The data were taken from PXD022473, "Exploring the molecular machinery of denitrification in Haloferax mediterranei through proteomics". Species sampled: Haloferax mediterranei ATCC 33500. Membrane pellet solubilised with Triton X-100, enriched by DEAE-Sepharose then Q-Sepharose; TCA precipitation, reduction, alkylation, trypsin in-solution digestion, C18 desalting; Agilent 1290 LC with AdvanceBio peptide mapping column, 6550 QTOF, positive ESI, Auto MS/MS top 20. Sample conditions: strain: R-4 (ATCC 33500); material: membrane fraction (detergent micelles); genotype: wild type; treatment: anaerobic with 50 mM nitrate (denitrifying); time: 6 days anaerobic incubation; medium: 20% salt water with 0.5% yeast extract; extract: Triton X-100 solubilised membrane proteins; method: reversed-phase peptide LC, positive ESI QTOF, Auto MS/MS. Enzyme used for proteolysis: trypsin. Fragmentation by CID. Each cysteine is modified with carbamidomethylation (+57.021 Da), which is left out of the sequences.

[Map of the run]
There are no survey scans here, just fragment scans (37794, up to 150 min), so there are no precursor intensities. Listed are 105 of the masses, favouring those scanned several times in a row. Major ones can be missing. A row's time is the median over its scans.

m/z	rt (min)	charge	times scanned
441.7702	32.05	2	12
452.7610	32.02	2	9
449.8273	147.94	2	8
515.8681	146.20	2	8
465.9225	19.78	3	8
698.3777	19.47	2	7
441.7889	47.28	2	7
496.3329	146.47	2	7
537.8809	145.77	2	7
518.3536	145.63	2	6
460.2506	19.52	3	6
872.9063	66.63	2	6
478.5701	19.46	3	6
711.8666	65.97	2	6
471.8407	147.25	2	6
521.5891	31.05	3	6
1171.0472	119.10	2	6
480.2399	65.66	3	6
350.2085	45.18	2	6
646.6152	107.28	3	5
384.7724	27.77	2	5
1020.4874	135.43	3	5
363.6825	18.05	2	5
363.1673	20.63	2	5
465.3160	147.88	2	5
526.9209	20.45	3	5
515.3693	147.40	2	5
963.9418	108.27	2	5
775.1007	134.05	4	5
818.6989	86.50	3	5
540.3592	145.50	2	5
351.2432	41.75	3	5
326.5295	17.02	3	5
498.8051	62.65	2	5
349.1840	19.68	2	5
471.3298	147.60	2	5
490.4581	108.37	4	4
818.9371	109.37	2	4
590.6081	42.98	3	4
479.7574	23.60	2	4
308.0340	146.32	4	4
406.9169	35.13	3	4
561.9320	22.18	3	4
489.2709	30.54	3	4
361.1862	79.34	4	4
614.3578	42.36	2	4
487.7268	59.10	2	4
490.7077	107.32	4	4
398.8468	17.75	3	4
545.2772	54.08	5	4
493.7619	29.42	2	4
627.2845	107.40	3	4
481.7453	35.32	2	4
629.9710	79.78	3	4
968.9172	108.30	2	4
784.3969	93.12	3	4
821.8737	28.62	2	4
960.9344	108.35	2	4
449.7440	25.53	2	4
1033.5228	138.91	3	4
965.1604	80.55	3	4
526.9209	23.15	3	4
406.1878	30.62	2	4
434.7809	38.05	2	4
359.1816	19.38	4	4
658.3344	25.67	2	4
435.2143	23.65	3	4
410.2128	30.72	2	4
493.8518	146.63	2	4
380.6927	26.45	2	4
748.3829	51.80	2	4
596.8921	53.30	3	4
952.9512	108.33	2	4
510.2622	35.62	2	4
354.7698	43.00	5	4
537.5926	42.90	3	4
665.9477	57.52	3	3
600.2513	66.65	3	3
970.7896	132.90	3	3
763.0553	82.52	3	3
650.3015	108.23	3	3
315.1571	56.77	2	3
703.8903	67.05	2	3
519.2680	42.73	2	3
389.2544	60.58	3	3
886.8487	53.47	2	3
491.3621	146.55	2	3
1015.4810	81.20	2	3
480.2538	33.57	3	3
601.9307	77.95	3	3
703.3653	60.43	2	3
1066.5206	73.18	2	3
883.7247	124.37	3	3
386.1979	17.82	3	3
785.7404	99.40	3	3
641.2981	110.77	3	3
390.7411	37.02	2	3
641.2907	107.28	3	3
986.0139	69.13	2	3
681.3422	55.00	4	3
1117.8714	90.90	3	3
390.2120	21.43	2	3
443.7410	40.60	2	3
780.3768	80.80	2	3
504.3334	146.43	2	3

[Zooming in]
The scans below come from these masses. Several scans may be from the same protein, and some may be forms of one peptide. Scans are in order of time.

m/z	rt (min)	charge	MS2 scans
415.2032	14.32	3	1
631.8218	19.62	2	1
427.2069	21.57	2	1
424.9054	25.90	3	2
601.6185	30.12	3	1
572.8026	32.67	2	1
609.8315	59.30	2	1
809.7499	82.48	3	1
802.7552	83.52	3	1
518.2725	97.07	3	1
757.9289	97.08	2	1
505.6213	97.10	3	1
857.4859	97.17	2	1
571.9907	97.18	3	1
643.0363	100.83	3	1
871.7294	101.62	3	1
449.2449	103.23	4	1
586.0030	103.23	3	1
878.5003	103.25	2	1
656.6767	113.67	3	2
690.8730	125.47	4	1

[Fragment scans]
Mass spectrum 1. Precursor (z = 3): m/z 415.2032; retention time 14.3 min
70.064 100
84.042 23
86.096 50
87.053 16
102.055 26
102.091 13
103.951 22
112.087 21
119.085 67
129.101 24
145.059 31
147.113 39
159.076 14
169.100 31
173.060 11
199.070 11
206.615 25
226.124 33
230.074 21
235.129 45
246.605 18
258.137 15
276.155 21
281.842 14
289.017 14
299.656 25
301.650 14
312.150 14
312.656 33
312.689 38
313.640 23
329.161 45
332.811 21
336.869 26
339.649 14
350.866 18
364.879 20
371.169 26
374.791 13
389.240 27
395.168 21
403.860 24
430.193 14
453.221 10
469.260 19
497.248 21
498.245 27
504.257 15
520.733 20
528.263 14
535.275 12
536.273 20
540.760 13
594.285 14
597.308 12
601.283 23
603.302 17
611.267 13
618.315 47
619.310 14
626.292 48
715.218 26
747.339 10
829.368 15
Putative peptide: GDRPAENDLEK
Est. probability: 99%
Ions assigned: [(147.113, "y1"), (276.155, "y2"), (389.240, "y3"), (504.257, "y4"), (618.315, "y5"), (747.339, "y6"), (536.273, "y9^2"), (329.161, "b3"), (497.248, "b5"), (626.292, "b6"), (129.101, "y1-18"), (601.283, "y5-17"), (145.059, "a2"), (70.064, "Imm-P"), (86.096, "Imm-L/I"), (102.055, "Imm-E"), (112.087, "Imm-R-17")]

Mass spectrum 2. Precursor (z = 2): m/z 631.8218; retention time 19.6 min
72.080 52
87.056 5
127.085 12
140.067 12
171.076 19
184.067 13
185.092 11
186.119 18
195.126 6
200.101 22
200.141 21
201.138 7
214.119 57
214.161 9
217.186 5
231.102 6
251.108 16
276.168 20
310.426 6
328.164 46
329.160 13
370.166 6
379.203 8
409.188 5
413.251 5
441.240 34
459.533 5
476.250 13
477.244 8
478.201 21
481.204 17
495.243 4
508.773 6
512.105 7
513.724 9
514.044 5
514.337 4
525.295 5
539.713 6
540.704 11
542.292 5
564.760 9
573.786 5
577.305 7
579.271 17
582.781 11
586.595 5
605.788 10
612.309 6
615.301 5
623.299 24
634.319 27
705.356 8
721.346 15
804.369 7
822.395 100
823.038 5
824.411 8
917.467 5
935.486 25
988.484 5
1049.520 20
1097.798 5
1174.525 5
Putative peptide: VNNITSGTAETR
Est. probability: 99%
Ions assigned: [(276.168, "y2"), (476.250, "y4"), (577.305, "y5"), (634.319, "y6"), (721.346, "y7"), (822.395, "y8"), (935.486, "y9"), (1049.520, "y10"), (214.119, "b2"), (328.164, "b3"), (441.240, "b4"), (542.292, "b5"), (804.369, "y8-18"), (917.467, "y9-18"), (612.309, "b6-17"), (413.251, "a4"), (623.299, "precursor-17^2"), (72.080, "Imm-V"), (87.056, "Imm-N")]

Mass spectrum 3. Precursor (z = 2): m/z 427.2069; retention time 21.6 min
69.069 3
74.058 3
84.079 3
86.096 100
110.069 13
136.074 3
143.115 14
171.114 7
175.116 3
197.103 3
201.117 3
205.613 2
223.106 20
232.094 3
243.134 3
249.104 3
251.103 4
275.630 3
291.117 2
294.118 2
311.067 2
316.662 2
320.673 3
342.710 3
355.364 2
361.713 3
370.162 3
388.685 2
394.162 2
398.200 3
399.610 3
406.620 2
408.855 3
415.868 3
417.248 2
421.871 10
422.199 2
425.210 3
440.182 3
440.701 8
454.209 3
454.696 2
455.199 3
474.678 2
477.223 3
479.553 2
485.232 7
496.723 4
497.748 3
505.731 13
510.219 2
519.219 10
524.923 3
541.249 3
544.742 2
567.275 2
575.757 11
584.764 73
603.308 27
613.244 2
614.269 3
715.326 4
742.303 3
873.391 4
Putative peptide: SYGELER
Est. probability: 50%
Lower-ranked matches: something unlisted (50%)
Ions assigned: [(175.116, "y1"), (417.248, "y3"), (603.308, "y5"), (251.103, "b2"), (223.106, "a2"), (86.096, "Imm-L/I"), (136.074, "Imm-Y")]

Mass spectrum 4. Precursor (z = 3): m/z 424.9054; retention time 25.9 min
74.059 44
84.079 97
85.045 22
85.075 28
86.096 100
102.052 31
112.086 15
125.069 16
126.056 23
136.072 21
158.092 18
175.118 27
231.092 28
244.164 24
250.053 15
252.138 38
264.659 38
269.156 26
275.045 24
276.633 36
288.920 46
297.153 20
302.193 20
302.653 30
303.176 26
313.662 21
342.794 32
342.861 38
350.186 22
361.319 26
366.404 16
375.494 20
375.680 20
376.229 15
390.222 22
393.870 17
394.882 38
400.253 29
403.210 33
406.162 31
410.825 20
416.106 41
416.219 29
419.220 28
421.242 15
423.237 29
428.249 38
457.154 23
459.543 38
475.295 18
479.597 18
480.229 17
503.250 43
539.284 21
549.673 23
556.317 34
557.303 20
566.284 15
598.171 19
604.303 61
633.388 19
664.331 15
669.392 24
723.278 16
Putative peptide: KGEIQITAEQR
Est. probability: 99%
Ions assigned: [(175.118, "y1"), (303.176, "y2"), (604.303, "y5"), (302.653, "y5^2"), (428.249, "b4"), (669.392, "b6"), (421.242, "b8^2"), (158.092, "y1-17"), (297.153, "b3-18"), (539.284, "b5-17"), (400.253, "a4"), (419.220, "precursor-17^3"), (74.059, "Imm-T"), (84.079, "Imm-K-17"), (86.096, "Imm-L/I"), (112.086, "Imm-R-17")]

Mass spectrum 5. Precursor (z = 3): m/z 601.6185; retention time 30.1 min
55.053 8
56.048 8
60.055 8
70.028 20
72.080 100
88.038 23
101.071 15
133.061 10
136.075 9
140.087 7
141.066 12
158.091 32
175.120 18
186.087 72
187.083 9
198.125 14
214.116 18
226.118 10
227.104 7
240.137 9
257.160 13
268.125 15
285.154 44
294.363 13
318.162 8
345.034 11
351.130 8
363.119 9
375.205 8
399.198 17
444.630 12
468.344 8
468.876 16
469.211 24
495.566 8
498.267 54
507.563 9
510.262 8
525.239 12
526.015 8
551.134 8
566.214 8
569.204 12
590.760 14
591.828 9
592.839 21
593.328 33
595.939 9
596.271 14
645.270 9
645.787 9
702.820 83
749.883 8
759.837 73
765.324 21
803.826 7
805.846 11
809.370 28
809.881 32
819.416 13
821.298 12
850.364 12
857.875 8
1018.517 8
Putative peptide: NAVNPQMNDSPHPPER
Est. probability: 90%
Ions assigned: [(175.120, "y1"), (498.267, "y4"), (318.162, "y5^2"), (819.416, "y7"), (702.820, "y12^2"), (759.837, "y13^2"), (809.370, "y14^2"), (186.087, "b2"), (285.154, "b3"), (399.198, "b4"), (645.787, "y11-17^2"), (268.125, "b3-17"), (805.846, "b15-18^2"), (158.091, "a2"), (257.160, "a3"), (595.939, "precursor-17^3"), (198.125, "int PQ-28"), (226.118, "int PQ"), (227.104, "int PE"), (72.080, "Imm-V"), (88.038, "Imm-D"), (101.071, "Imm-Q"), (596.271, "precursor-17^3 M+1")]

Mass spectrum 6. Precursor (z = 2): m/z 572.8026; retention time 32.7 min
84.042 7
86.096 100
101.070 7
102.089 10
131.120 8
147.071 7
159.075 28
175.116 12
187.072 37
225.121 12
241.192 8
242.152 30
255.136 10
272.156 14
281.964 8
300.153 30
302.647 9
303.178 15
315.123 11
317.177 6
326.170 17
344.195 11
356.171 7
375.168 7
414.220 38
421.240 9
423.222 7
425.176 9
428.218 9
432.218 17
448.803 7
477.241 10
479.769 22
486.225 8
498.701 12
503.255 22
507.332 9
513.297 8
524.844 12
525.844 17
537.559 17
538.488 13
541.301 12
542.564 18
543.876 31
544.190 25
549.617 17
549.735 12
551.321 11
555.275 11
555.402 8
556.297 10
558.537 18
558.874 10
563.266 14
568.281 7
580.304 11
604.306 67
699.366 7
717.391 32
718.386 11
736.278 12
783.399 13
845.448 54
Compared with scan 4, this peptide measures about 128.10 Da lighter. The peaks in common include that scan's y1, y2 and y5. Shifted by that mass: that scan's b4 to 300.153 (b3 here), b6 to 541.301 (b5 here).
Putative peptide: GEIQITAEQR
Est. probability: 99%
Ions assigned: [(175.116, "y1"), (303.178, "y2"), (432.218, "y3"), (503.255, "y4"), (604.306, "y5"), (717.391, "y6"), (845.448, "y7"), (423.222, "y7^2"), (479.769, "y8^2"), (187.072, "b2"), (300.153, "b3"), (428.218, "b4"), (541.301, "b5"), (486.225, "y4-17"), (699.366, "y6-18"), (414.220, "y7-18^2"), (159.075, "a2"), (272.156, "a3"), (242.152, "int IQ"), (86.096, "Imm-L/I"), (101.070, "Imm-Q")]

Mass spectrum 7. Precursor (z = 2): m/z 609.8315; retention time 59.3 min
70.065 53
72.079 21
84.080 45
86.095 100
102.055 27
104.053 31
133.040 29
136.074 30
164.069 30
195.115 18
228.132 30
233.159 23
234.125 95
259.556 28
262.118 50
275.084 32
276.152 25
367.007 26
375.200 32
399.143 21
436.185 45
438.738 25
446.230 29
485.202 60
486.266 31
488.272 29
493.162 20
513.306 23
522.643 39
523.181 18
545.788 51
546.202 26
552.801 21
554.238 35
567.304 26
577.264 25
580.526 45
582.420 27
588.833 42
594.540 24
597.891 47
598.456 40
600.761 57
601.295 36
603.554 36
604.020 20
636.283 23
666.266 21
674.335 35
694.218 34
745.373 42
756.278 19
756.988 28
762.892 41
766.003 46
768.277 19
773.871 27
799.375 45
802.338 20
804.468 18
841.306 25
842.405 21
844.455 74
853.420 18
Putative peptide: NFIVAQEIER
Est. probability: 65%
Lower-ranked matches: something unlisted (35%)
Ions assigned: [(674.335, "y5"), (745.373, "y6"), (844.455, "y7"), (552.801, "y9^2"), (262.118, "b2"), (375.200, "b3"), (234.125, "a2"), (72.079, "Imm-V"), (86.095, "Imm-L/I"), (102.055, "Imm-E")]

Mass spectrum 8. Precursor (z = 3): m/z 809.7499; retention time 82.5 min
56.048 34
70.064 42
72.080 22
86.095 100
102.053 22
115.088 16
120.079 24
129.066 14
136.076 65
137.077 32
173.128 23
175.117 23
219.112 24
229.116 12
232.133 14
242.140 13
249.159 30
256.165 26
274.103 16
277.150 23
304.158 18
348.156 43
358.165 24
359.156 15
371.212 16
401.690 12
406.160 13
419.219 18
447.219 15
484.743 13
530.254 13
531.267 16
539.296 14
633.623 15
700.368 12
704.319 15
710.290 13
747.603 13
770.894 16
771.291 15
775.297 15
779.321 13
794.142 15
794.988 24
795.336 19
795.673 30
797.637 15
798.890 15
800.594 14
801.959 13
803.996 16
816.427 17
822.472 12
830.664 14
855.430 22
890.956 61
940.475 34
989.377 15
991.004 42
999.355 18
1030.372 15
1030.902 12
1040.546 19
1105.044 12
Putative peptide: FAEVTVAVQLPAEYAGSGQAQIR, carrying a sodium ion in place of a proton (+21.982 Da) at an undetermined site
Est. probability: 25%
Lower-ranked matches: something unlisted (75%)
Ions assigned: [(175.117, "y1"), (816.427, "y8"), (855.430, "y16^2"), (890.956, "y17^2"), (940.475, "y18^2"), (991.004, "y19^2"), (1040.546, "y20^2"), (1105.044, "y21^2"), (219.112, "b2"), (348.156, "b3"), (447.219, "b4"), (530.254, "b5-18"), (700.368, "b7-18"), (129.066, "int AG"), (229.116, "int EV"), (70.064, "Imm-P"), (72.080, "Imm-V"), (86.095, "Imm-L/I"), (102.053, "Imm-E"), (120.079, "Imm-F"), (136.076, "Imm-Y")]

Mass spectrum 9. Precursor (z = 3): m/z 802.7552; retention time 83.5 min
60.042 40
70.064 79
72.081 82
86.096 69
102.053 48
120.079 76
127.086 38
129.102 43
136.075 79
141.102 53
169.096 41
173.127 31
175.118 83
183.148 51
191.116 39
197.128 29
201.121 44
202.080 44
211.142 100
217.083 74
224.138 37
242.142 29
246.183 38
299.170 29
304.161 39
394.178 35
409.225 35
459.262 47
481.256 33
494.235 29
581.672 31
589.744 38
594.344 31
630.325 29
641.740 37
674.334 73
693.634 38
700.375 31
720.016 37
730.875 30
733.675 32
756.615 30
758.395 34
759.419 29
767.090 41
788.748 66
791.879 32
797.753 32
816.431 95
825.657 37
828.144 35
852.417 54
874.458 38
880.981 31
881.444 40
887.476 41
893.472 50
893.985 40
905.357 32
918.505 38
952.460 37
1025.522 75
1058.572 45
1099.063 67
Putative peptide: FAEVTVAVQLPAEYAGSGQAQIR via the M+1 peak
Est. probability: 65%
Lower-ranked matches: something unlisted (35%)
Ions assigned: [(175.118, "y1"), (759.419, "y7"), (816.431, "y8"), (887.476, "y9"), (674.334, "y13^2"), (730.875, "y14^2"), (1058.572, "b10"), (700.375, "b7-18"), (191.116, "a2"), (202.080, "int GSG"), (299.170, "int AVQ"), (70.064, "Imm-P"), (72.081, "Imm-V"), (86.096, "Imm-L/I"), (120.079, "Imm-F"), (136.075, "Imm-Y")]

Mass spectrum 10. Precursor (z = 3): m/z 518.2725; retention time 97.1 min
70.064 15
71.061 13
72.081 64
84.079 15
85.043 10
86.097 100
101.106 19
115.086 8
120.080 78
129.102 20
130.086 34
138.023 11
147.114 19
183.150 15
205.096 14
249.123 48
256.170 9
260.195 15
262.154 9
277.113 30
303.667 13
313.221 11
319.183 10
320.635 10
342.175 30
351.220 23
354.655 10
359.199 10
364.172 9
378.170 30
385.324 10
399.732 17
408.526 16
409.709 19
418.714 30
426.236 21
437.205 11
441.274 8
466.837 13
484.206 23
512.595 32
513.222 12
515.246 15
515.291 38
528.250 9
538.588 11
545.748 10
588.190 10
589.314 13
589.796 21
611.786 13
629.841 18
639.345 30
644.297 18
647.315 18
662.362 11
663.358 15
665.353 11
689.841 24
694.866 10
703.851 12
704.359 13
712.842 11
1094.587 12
Putative peptide: FEVLIDPDAALALK + a calcium ion in place of two protons (+37.947 Da) (site open)
Est. probability: 30%
Lower-ranked matches: something unlisted (70%)
Ions assigned: [(147.114, "y1"), (260.195, "y2"), (351.220, "y7^2"), (399.732, "y8^2"), (589.314, "y11^2"), (277.113, "b2"), (129.102, "y1-18"), (130.086, "y1-17"), (313.221, "y3-18"), (629.841, "y12-18^2"), (694.866, "y13-17^2"), (249.123, "a2"), (512.595, "precursor-17^3"), (70.064, "Imm-P"), (72.081, "Imm-V"), (84.079, "Imm-K-17"), (86.097, "Imm-L/I"), (101.106, "Imm-K"), (120.080, "Imm-F")]

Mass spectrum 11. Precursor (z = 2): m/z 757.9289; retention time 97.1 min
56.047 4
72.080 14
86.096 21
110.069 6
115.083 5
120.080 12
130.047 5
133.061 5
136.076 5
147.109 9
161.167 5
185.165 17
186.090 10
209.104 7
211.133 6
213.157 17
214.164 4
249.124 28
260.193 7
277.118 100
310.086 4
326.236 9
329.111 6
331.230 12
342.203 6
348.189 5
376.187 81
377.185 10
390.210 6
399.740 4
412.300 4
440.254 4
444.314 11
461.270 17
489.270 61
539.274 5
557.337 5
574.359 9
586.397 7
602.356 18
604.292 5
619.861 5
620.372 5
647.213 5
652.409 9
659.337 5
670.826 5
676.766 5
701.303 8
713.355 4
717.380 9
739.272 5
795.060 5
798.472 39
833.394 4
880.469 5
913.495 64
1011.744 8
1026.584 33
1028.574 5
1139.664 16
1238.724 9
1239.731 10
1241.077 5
Putative peptide: FEVLIDPDAALALK
Est. probability: 99%
Ions assigned: [(260.193, "y2"), (331.230, "y3"), (444.314, "y4"), (586.397, "y6"), (798.472, "y8"), (399.740, "y8^2"), (913.495, "y9"), (1026.584, "y10"), (1139.664, "y11"), (1238.724, "y12"), (619.861, "y12^2"), (277.118, "b2"), (376.187, "b3"), (489.270, "b4"), (602.356, "b5"), (717.380, "b6"), (342.203, "y7-18^2"), (249.124, "a2"), (348.189, "a3"), (574.359, "a5"), (72.080, "Imm-V"), (86.096, "Imm-L/I"), (120.080, "Imm-F"), (1239.731, "y12 M+1")]

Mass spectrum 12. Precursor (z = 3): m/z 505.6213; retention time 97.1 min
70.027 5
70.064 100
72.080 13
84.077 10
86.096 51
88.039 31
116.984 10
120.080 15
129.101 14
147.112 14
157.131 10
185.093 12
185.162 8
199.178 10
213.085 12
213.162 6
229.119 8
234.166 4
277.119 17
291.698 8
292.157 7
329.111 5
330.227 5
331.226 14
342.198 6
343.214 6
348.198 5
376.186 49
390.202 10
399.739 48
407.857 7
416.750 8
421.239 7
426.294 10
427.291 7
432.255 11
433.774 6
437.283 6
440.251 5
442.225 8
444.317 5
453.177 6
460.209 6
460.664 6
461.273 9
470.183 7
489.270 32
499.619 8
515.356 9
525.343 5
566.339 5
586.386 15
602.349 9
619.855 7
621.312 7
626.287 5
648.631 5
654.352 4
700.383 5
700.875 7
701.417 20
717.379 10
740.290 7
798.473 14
The same neutral mass as scan 11, at another charge and at about the same time. Recurring here: scan 11's b3, b4, b5, b6, y4, y6, y8 and y8^2.
Putative peptide: FEVLIDPDAALALK
Est. probability: 99%
Ions assigned: [(147.112, "y1"), (444.317, "y4"), (515.356, "y5"), (586.386, "y6"), (701.417, "y7"), (798.473, "y8"), (399.739, "y8^2"), (277.119, "b2"), (376.186, "b3"), (489.270, "b4"), (602.349, "b5"), (717.379, "b6"), (129.101, "y1-18"), (427.291, "y4-17"), (461.273, "a4"), (499.619, "precursor-18^3"), (185.093, "int DP-28"), (213.085, "int DP"), (229.119, "int EV"), (70.064, "Imm-P"), (72.080, "Imm-V"), (86.096, "Imm-L/I"), (88.039, "Imm-D"), (120.080, "Imm-F")]

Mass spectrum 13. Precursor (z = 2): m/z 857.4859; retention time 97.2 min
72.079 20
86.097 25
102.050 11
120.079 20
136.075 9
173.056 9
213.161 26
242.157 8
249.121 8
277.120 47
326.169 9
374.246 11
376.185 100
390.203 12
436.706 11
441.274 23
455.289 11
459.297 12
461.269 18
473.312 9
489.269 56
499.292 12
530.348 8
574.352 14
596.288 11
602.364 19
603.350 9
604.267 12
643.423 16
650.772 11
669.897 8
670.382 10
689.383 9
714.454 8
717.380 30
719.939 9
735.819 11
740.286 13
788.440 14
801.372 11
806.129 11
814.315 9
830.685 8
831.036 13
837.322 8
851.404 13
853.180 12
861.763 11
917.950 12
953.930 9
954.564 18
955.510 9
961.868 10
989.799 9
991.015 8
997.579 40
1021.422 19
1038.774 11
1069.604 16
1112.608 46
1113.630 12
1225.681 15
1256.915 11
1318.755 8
Against scan 11, this peptide measures about 199.11 Da heavier. Shared peaks include scan 11's b2, b3, b4, b5 and b6. Moved by the same mass, divided by the ion's charge: that scan's y2 to 459.297 (y3 here), y3 to 530.348 (y4 here), y4 to 643.423 (y5 here), y8 to 997.579 (y9 here), y8^2 to 499.292 (y9^2 here).
Putative peptide: FEVLIDPDAALALK[Carbamyl]R
Est. probability: 85%
Lower-ranked matches: something unlisted (15%)
Ions assigned: [(459.297, "y3"), (530.348, "y4"), (643.423, "y5"), (714.454, "y6"), (997.579, "y9"), (499.292, "y9^2"), (1112.608, "y10"), (1225.681, "y11"), (669.897, "y12^2"), (277.120, "b2"), (376.185, "b3"), (489.269, "b4"), (602.364, "b5"), (717.380, "b6"), (249.121, "a2"), (689.383, "a6"), (213.161, "int VL"), (326.169, "int IDP"), (455.289, "int EVLI"), (72.079, "Imm-V"), (86.097, "Imm-L/I"), (120.079, "Imm-F")]

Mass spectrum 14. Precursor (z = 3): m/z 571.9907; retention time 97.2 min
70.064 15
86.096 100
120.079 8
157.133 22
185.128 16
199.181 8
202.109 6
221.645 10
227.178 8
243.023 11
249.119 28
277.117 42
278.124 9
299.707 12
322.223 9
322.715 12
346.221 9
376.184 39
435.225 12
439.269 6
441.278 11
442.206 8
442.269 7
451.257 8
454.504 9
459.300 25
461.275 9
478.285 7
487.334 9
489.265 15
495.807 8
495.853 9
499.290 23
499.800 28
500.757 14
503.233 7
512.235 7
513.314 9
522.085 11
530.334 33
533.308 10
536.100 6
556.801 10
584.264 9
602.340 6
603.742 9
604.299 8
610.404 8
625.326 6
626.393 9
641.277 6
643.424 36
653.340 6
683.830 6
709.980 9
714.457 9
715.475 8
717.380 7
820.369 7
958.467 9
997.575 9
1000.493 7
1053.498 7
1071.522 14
Same neutral mass as scan 13, at another charge and at about the same time. Shared peaks include scan 13's b3, b4, b6, y3, y5, y6, y9 and y9^2.
Putative peptide: FEVLIDPDAALALK[Carbamyl]R
Est. probability: 90%
Ions assigned: [(346.221, "y2"), (459.300, "y3"), (530.334, "y4"), (643.424, "y5"), (714.457, "y6"), (997.575, "y9"), (499.290, "y9^2"), (556.801, "y10^2"), (277.117, "b2"), (376.184, "b3"), (489.265, "b4"), (602.340, "b5"), (717.380, "b6"), (1000.493, "b9"), (1071.522, "b10"), (442.269, "y3-17"), (221.645, "y3-17^2"), (513.314, "y4-17"), (626.393, "y5-17"), (249.119, "a2"), (461.275, "a4"), (157.133, "int AL-28"), (185.128, "int AL"), (70.064, "Imm-P"), (86.096, "Imm-L/I"), (120.079, "Imm-F")]

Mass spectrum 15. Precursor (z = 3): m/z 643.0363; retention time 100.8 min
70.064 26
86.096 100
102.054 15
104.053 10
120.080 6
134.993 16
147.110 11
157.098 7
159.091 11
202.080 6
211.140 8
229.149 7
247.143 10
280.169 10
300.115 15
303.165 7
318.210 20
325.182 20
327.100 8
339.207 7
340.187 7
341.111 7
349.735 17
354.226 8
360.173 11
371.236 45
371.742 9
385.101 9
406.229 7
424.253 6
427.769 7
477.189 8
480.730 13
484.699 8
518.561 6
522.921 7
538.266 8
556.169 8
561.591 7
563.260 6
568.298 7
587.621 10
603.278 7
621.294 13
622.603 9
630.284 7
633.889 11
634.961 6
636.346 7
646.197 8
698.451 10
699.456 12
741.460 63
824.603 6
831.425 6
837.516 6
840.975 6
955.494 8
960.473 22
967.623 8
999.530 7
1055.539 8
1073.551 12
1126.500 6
Putative peptide: VFGTTDPLEIIPQVVK[Carbamyl]K
Est. probability: 30%
Lower-ranked matches: VFGTTDPLEIIPQVVKK[Carbamyl] (10%); something unlisted (60%)
Ions assigned for the leading candidate: [(318.210, "y2"), (741.460, "y6"), (371.236, "y6^2"), (427.769, "y7^2"), (967.623, "y8"), (840.975, "y15^2"), (247.143, "b2"), (621.294, "b6"), (831.425, "b8"), (960.473, "b9"), (1073.551, "b10"), (837.516, "y7-17"), (603.278, "b6-18"), (1055.539, "b10-18"), (340.187, "int PLE"), (424.253, "int PQVV"), (70.064, "Imm-P"), (86.096, "Imm-L/I"), (102.054, "Imm-E"), (120.080, "Imm-F")]

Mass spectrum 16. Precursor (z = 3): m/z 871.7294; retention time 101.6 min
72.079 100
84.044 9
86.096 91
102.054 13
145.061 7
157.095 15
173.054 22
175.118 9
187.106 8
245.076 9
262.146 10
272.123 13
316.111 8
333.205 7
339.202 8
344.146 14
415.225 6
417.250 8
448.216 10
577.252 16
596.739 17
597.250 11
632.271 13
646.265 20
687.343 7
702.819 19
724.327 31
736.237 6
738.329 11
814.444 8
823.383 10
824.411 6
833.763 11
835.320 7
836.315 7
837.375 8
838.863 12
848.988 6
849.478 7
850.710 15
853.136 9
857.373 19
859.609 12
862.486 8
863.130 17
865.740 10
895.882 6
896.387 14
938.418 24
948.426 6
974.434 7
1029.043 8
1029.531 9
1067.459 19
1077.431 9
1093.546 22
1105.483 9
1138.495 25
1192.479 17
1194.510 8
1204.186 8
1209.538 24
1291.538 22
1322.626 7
Putative peptide: RDEFDGDLEDVIAAEDVFEDASR
Est. probability: 99%
Ions assigned: [(175.118, "y1"), (262.146, "y2"), (448.216, "y4"), (577.252, "y5"), (724.327, "y6"), (823.383, "y7"), (938.418, "y8"), (1067.459, "y9"), (1138.495, "y10"), (1209.538, "y11"), (1322.626, "y12"), (835.320, "b7"), (1077.431, "b9"), (1192.479, "b10"), (596.739, "b10^2"), (1291.538, "b11"), (646.265, "b11^2"), (702.819, "b12^2"), (738.329, "b13^2"), (895.882, "b16^2"), (145.061, "int DG-28"), (173.054, "int DG"), (245.076, "int DE"), (272.123, "int AAE"), (316.111, "int AED"), (344.146, "int EDV"), (72.079, "Imm-V"), (84.044, "Imm-E-18"), (86.096, "Imm-L/I"), (102.054, "Imm-E"), (836.315, "b7 M+1")]

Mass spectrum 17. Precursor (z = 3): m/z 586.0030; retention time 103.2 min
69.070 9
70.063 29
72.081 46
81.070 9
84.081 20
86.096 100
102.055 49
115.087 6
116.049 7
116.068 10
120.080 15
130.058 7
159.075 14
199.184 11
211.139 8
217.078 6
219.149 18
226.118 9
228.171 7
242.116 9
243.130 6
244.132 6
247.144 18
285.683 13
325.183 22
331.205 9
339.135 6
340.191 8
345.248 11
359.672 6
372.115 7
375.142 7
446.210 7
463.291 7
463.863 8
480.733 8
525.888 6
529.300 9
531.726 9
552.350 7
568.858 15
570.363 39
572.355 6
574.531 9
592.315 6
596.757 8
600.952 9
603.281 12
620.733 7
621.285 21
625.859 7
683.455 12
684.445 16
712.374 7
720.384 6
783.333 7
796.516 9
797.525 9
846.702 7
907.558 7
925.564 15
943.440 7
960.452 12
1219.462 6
Putative peptide: VFGTTDPLEIIPQVVK
Est. probability: 99%
Ions assigned: [(345.248, "y3"), (570.363, "y5"), (285.683, "y5^2"), (683.455, "y6"), (796.516, "y7"), (925.564, "y8"), (463.291, "y8^2"), (625.859, "y11^2"), (247.144, "b2"), (621.285, "b6"), (960.452, "b9"), (228.171, "y2-18"), (907.558, "y8-18"), (603.281, "b6-18"), (219.149, "a2"), (159.075, "int GT"), (226.118, "int PQ"), (325.183, "int PQV"), (70.063, "Imm-P"), (72.081, "Imm-V"), (84.081, "Imm-K-17"), (86.096, "Imm-L/I"), (102.055, "Imm-E"), (120.080, "Imm-F")]

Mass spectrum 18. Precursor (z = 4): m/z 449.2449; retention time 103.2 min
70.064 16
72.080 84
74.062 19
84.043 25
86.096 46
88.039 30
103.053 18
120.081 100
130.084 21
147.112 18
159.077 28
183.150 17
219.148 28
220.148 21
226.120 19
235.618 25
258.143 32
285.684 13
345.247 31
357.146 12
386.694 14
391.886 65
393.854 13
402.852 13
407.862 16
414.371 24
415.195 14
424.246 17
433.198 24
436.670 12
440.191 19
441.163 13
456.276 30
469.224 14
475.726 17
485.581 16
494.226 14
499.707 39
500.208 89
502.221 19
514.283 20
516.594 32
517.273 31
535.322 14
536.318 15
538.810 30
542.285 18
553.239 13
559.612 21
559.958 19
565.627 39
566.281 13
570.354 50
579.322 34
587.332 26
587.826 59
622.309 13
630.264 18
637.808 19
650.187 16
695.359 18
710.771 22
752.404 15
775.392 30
Putative peptide: VFGTTDPLEIIPQVVK and a potassium ion in place of a proton (+37.956 Da), position not fixed by the fragments
Est. probability: 35%
Lower-ranked matches: something unlisted (65%)
Ions assigned: [(147.112, "y1"), (345.247, "y3"), (570.354, "y5"), (285.684, "y5^2"), (538.810, "y9^2"), (587.332, "y10^2"), (695.359, "y12^2"), (130.084, "y1-17"), (456.276, "y4-17"), (219.148, "a2"), (70.064, "Imm-P"), (72.080, "Imm-V"), (84.043, "Imm-Q-17"), (86.096, "Imm-L/I"), (88.039, "Imm-D"), (120.081, "Imm-F")]

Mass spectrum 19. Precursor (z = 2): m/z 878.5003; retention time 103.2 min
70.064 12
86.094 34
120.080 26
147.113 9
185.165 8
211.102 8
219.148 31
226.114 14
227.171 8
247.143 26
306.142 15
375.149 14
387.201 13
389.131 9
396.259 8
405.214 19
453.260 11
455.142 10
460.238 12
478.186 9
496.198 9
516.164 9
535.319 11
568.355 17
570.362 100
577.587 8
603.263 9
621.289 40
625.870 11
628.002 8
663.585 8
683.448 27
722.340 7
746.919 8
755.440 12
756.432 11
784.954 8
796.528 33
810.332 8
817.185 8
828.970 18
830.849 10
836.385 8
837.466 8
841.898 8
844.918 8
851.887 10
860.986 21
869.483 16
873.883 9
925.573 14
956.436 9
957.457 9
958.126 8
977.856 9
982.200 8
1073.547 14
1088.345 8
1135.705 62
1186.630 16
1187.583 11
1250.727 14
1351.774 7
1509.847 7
Same neutral mass as scan 17, in a different charge state and at about the same time. The peaks in common include that scan's b2, b6, y5, y6, y7, y8 and y11^2.
Putative peptide: VFGTTDPLEIIPQVVK
Est. probability: 99%
Ions assigned: [(147.113, "y1"), (570.362, "y5"), (683.448, "y6"), (796.528, "y7"), (925.573, "y8"), (1135.705, "y10"), (568.355, "y10^2"), (1250.727, "y11"), (625.870, "y11^2"), (1351.774, "y12"), (1509.847, "y14"), (755.440, "y14^2"), (828.970, "y15^2"), (247.143, "b2"), (405.214, "b4"), (621.289, "b6"), (1073.547, "b10"), (1186.630, "b11"), (746.919, "y14-17^2"), (387.201, "b4-18"), (219.148, "a2"), (869.483, "precursor-18^2"), (306.142, "int FGT"), (375.149, "int GTTD"), (70.064, "Imm-P"), (86.094, "Imm-L/I"), (120.080, "Imm-F")]

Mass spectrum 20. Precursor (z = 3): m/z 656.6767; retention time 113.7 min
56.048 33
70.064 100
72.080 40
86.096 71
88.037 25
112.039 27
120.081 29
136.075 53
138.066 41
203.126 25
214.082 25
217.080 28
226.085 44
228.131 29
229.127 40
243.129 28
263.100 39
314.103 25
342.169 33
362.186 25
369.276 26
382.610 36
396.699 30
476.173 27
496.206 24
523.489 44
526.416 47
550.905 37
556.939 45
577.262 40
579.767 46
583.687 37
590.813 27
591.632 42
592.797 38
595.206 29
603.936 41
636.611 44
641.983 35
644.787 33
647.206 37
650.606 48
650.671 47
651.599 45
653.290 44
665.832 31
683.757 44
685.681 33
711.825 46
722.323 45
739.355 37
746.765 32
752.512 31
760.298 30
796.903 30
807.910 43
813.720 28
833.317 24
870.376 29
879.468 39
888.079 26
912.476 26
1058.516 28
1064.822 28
Putative peptide: no reliable match

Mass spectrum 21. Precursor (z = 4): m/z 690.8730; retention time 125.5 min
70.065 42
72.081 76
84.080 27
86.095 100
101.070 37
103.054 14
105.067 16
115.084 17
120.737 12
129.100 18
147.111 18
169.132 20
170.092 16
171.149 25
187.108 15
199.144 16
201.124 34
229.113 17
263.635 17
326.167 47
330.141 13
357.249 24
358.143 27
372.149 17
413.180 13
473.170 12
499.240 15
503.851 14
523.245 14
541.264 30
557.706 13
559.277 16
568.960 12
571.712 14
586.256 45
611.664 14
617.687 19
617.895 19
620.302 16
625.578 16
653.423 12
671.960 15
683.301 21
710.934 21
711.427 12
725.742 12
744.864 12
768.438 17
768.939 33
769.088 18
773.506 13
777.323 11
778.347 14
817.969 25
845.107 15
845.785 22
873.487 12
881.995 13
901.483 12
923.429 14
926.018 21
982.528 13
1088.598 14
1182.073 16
Putative peptide: IDPMEPVESQVDDALDALRPVLPIK
Est. probability: 99%
Ions assigned: [(147.111, "y1"), (357.249, "y3"), (503.851, "y9^2"), (617.895, "y11^2"), (653.423, "y12^2"), (710.934, "y13^2"), (768.438, "y14^2"), (817.969, "y15^2"), (881.995, "y16^2"), (725.742, "y20^3"), (326.167, "b3"), (586.256, "b5"), (683.301, "b6"), (873.487, "y16-17^2"), (201.124, "a2"), (358.143, "int PME"), (473.170, "int DPME"), (70.065, "Imm-P"), (72.081, "Imm-V"), (84.080, "Imm-K-17"), (86.095, "Imm-L/I"), (101.070, "Imm-Q")]

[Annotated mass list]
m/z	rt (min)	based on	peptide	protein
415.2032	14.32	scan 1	GDRPAENDLEK	RNA-associated protein (I3R4H2)
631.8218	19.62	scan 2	VNNITSGTAETR	RNA-associated protein (I3R4H2)
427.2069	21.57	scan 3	SYGELER (uncertain)	RNA-associated protein (I3R4H2), if the peptide is right
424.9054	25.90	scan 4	KGEIQITAEQR	RNA-associated protein (I3R4H2)
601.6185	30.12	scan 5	NAVNPQMNDSPHPPER	RNA-associated protein (I3R4H2)
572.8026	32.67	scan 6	GEIQITAEQR	RNA-associated protein (I3R4H2)
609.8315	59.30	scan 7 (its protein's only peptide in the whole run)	NFIVAQEIER (uncertain)	Potassium transporter TrkA (I3R199), if the peptide is right (rests on one peptide)
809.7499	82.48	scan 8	FAEVTVAVQLPAEYAGSGQAQIR plus a sodium ion in place of a proton (+21.982 Da), site not determined (only a guess)	RNA-associated protein (I3R4H2), if the peptide is right
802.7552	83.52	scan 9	FAEVTVAVQLPAEYAGSGQAQIR via the M+1 peak (uncertain)	RNA-associated protein (I3R4H2), if the peptide is right
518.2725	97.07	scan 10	FEVLIDPDAALALK and a calcium ion in place of two protons (+37.947 Da), position not fixed by the fragments (only a guess)	RNA-associated protein (I3R4H2), if the peptide is right
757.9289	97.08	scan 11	FEVLIDPDAALALK	RNA-associated protein (I3R4H2)
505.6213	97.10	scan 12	FEVLIDPDAALALK	RNA-associated protein (I3R4H2)
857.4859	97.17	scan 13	FEVLIDPDAALALK[Carbamyl]R	RNA-associated protein (I3R4H2)
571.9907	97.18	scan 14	FEVLIDPDAALALK[Carbamyl]R	RNA-associated protein (I3R4H2)
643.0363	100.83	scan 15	VFGTTDPLEIIPQVVK[Carbamyl]K (only a guess)	RNA-associated protein (I3R4H2), if the peptide is right
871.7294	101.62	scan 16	RDEFDGDLEDVIAAEDVFEDASR	RNA-associated protein (I3R4H2)
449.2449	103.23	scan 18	VFGTTDPLEIIPQVVK with a potassium ion in place of a proton (+37.956 Da) (unlocalised) (only a guess)	RNA-associated protein (I3R4H2), if the peptide is right
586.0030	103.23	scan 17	VFGTTDPLEIIPQVVK	RNA-associated protein (I3R4H2)
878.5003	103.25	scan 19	VFGTTDPLEIIPQVVK	RNA-associated protein (I3R4H2)
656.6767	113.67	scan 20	no label	-
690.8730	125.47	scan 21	IDPMEPVESQVDDALDALRPVLPIK	RNA-associated protein (I3R4H2)

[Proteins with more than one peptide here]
- Scans 1, 2, 4, 5, 6, 11, 12, 13, 14, 16, 17, 19 and 21: 10 peptides of RNA-associated protein (HFX_1422, I3R4H2). These scans cover residues 19-93, 111-126, 138-162 and 219-230 of its 238 residues. Scans 3, 8, 9, 10, 15 and 18 may belong here too.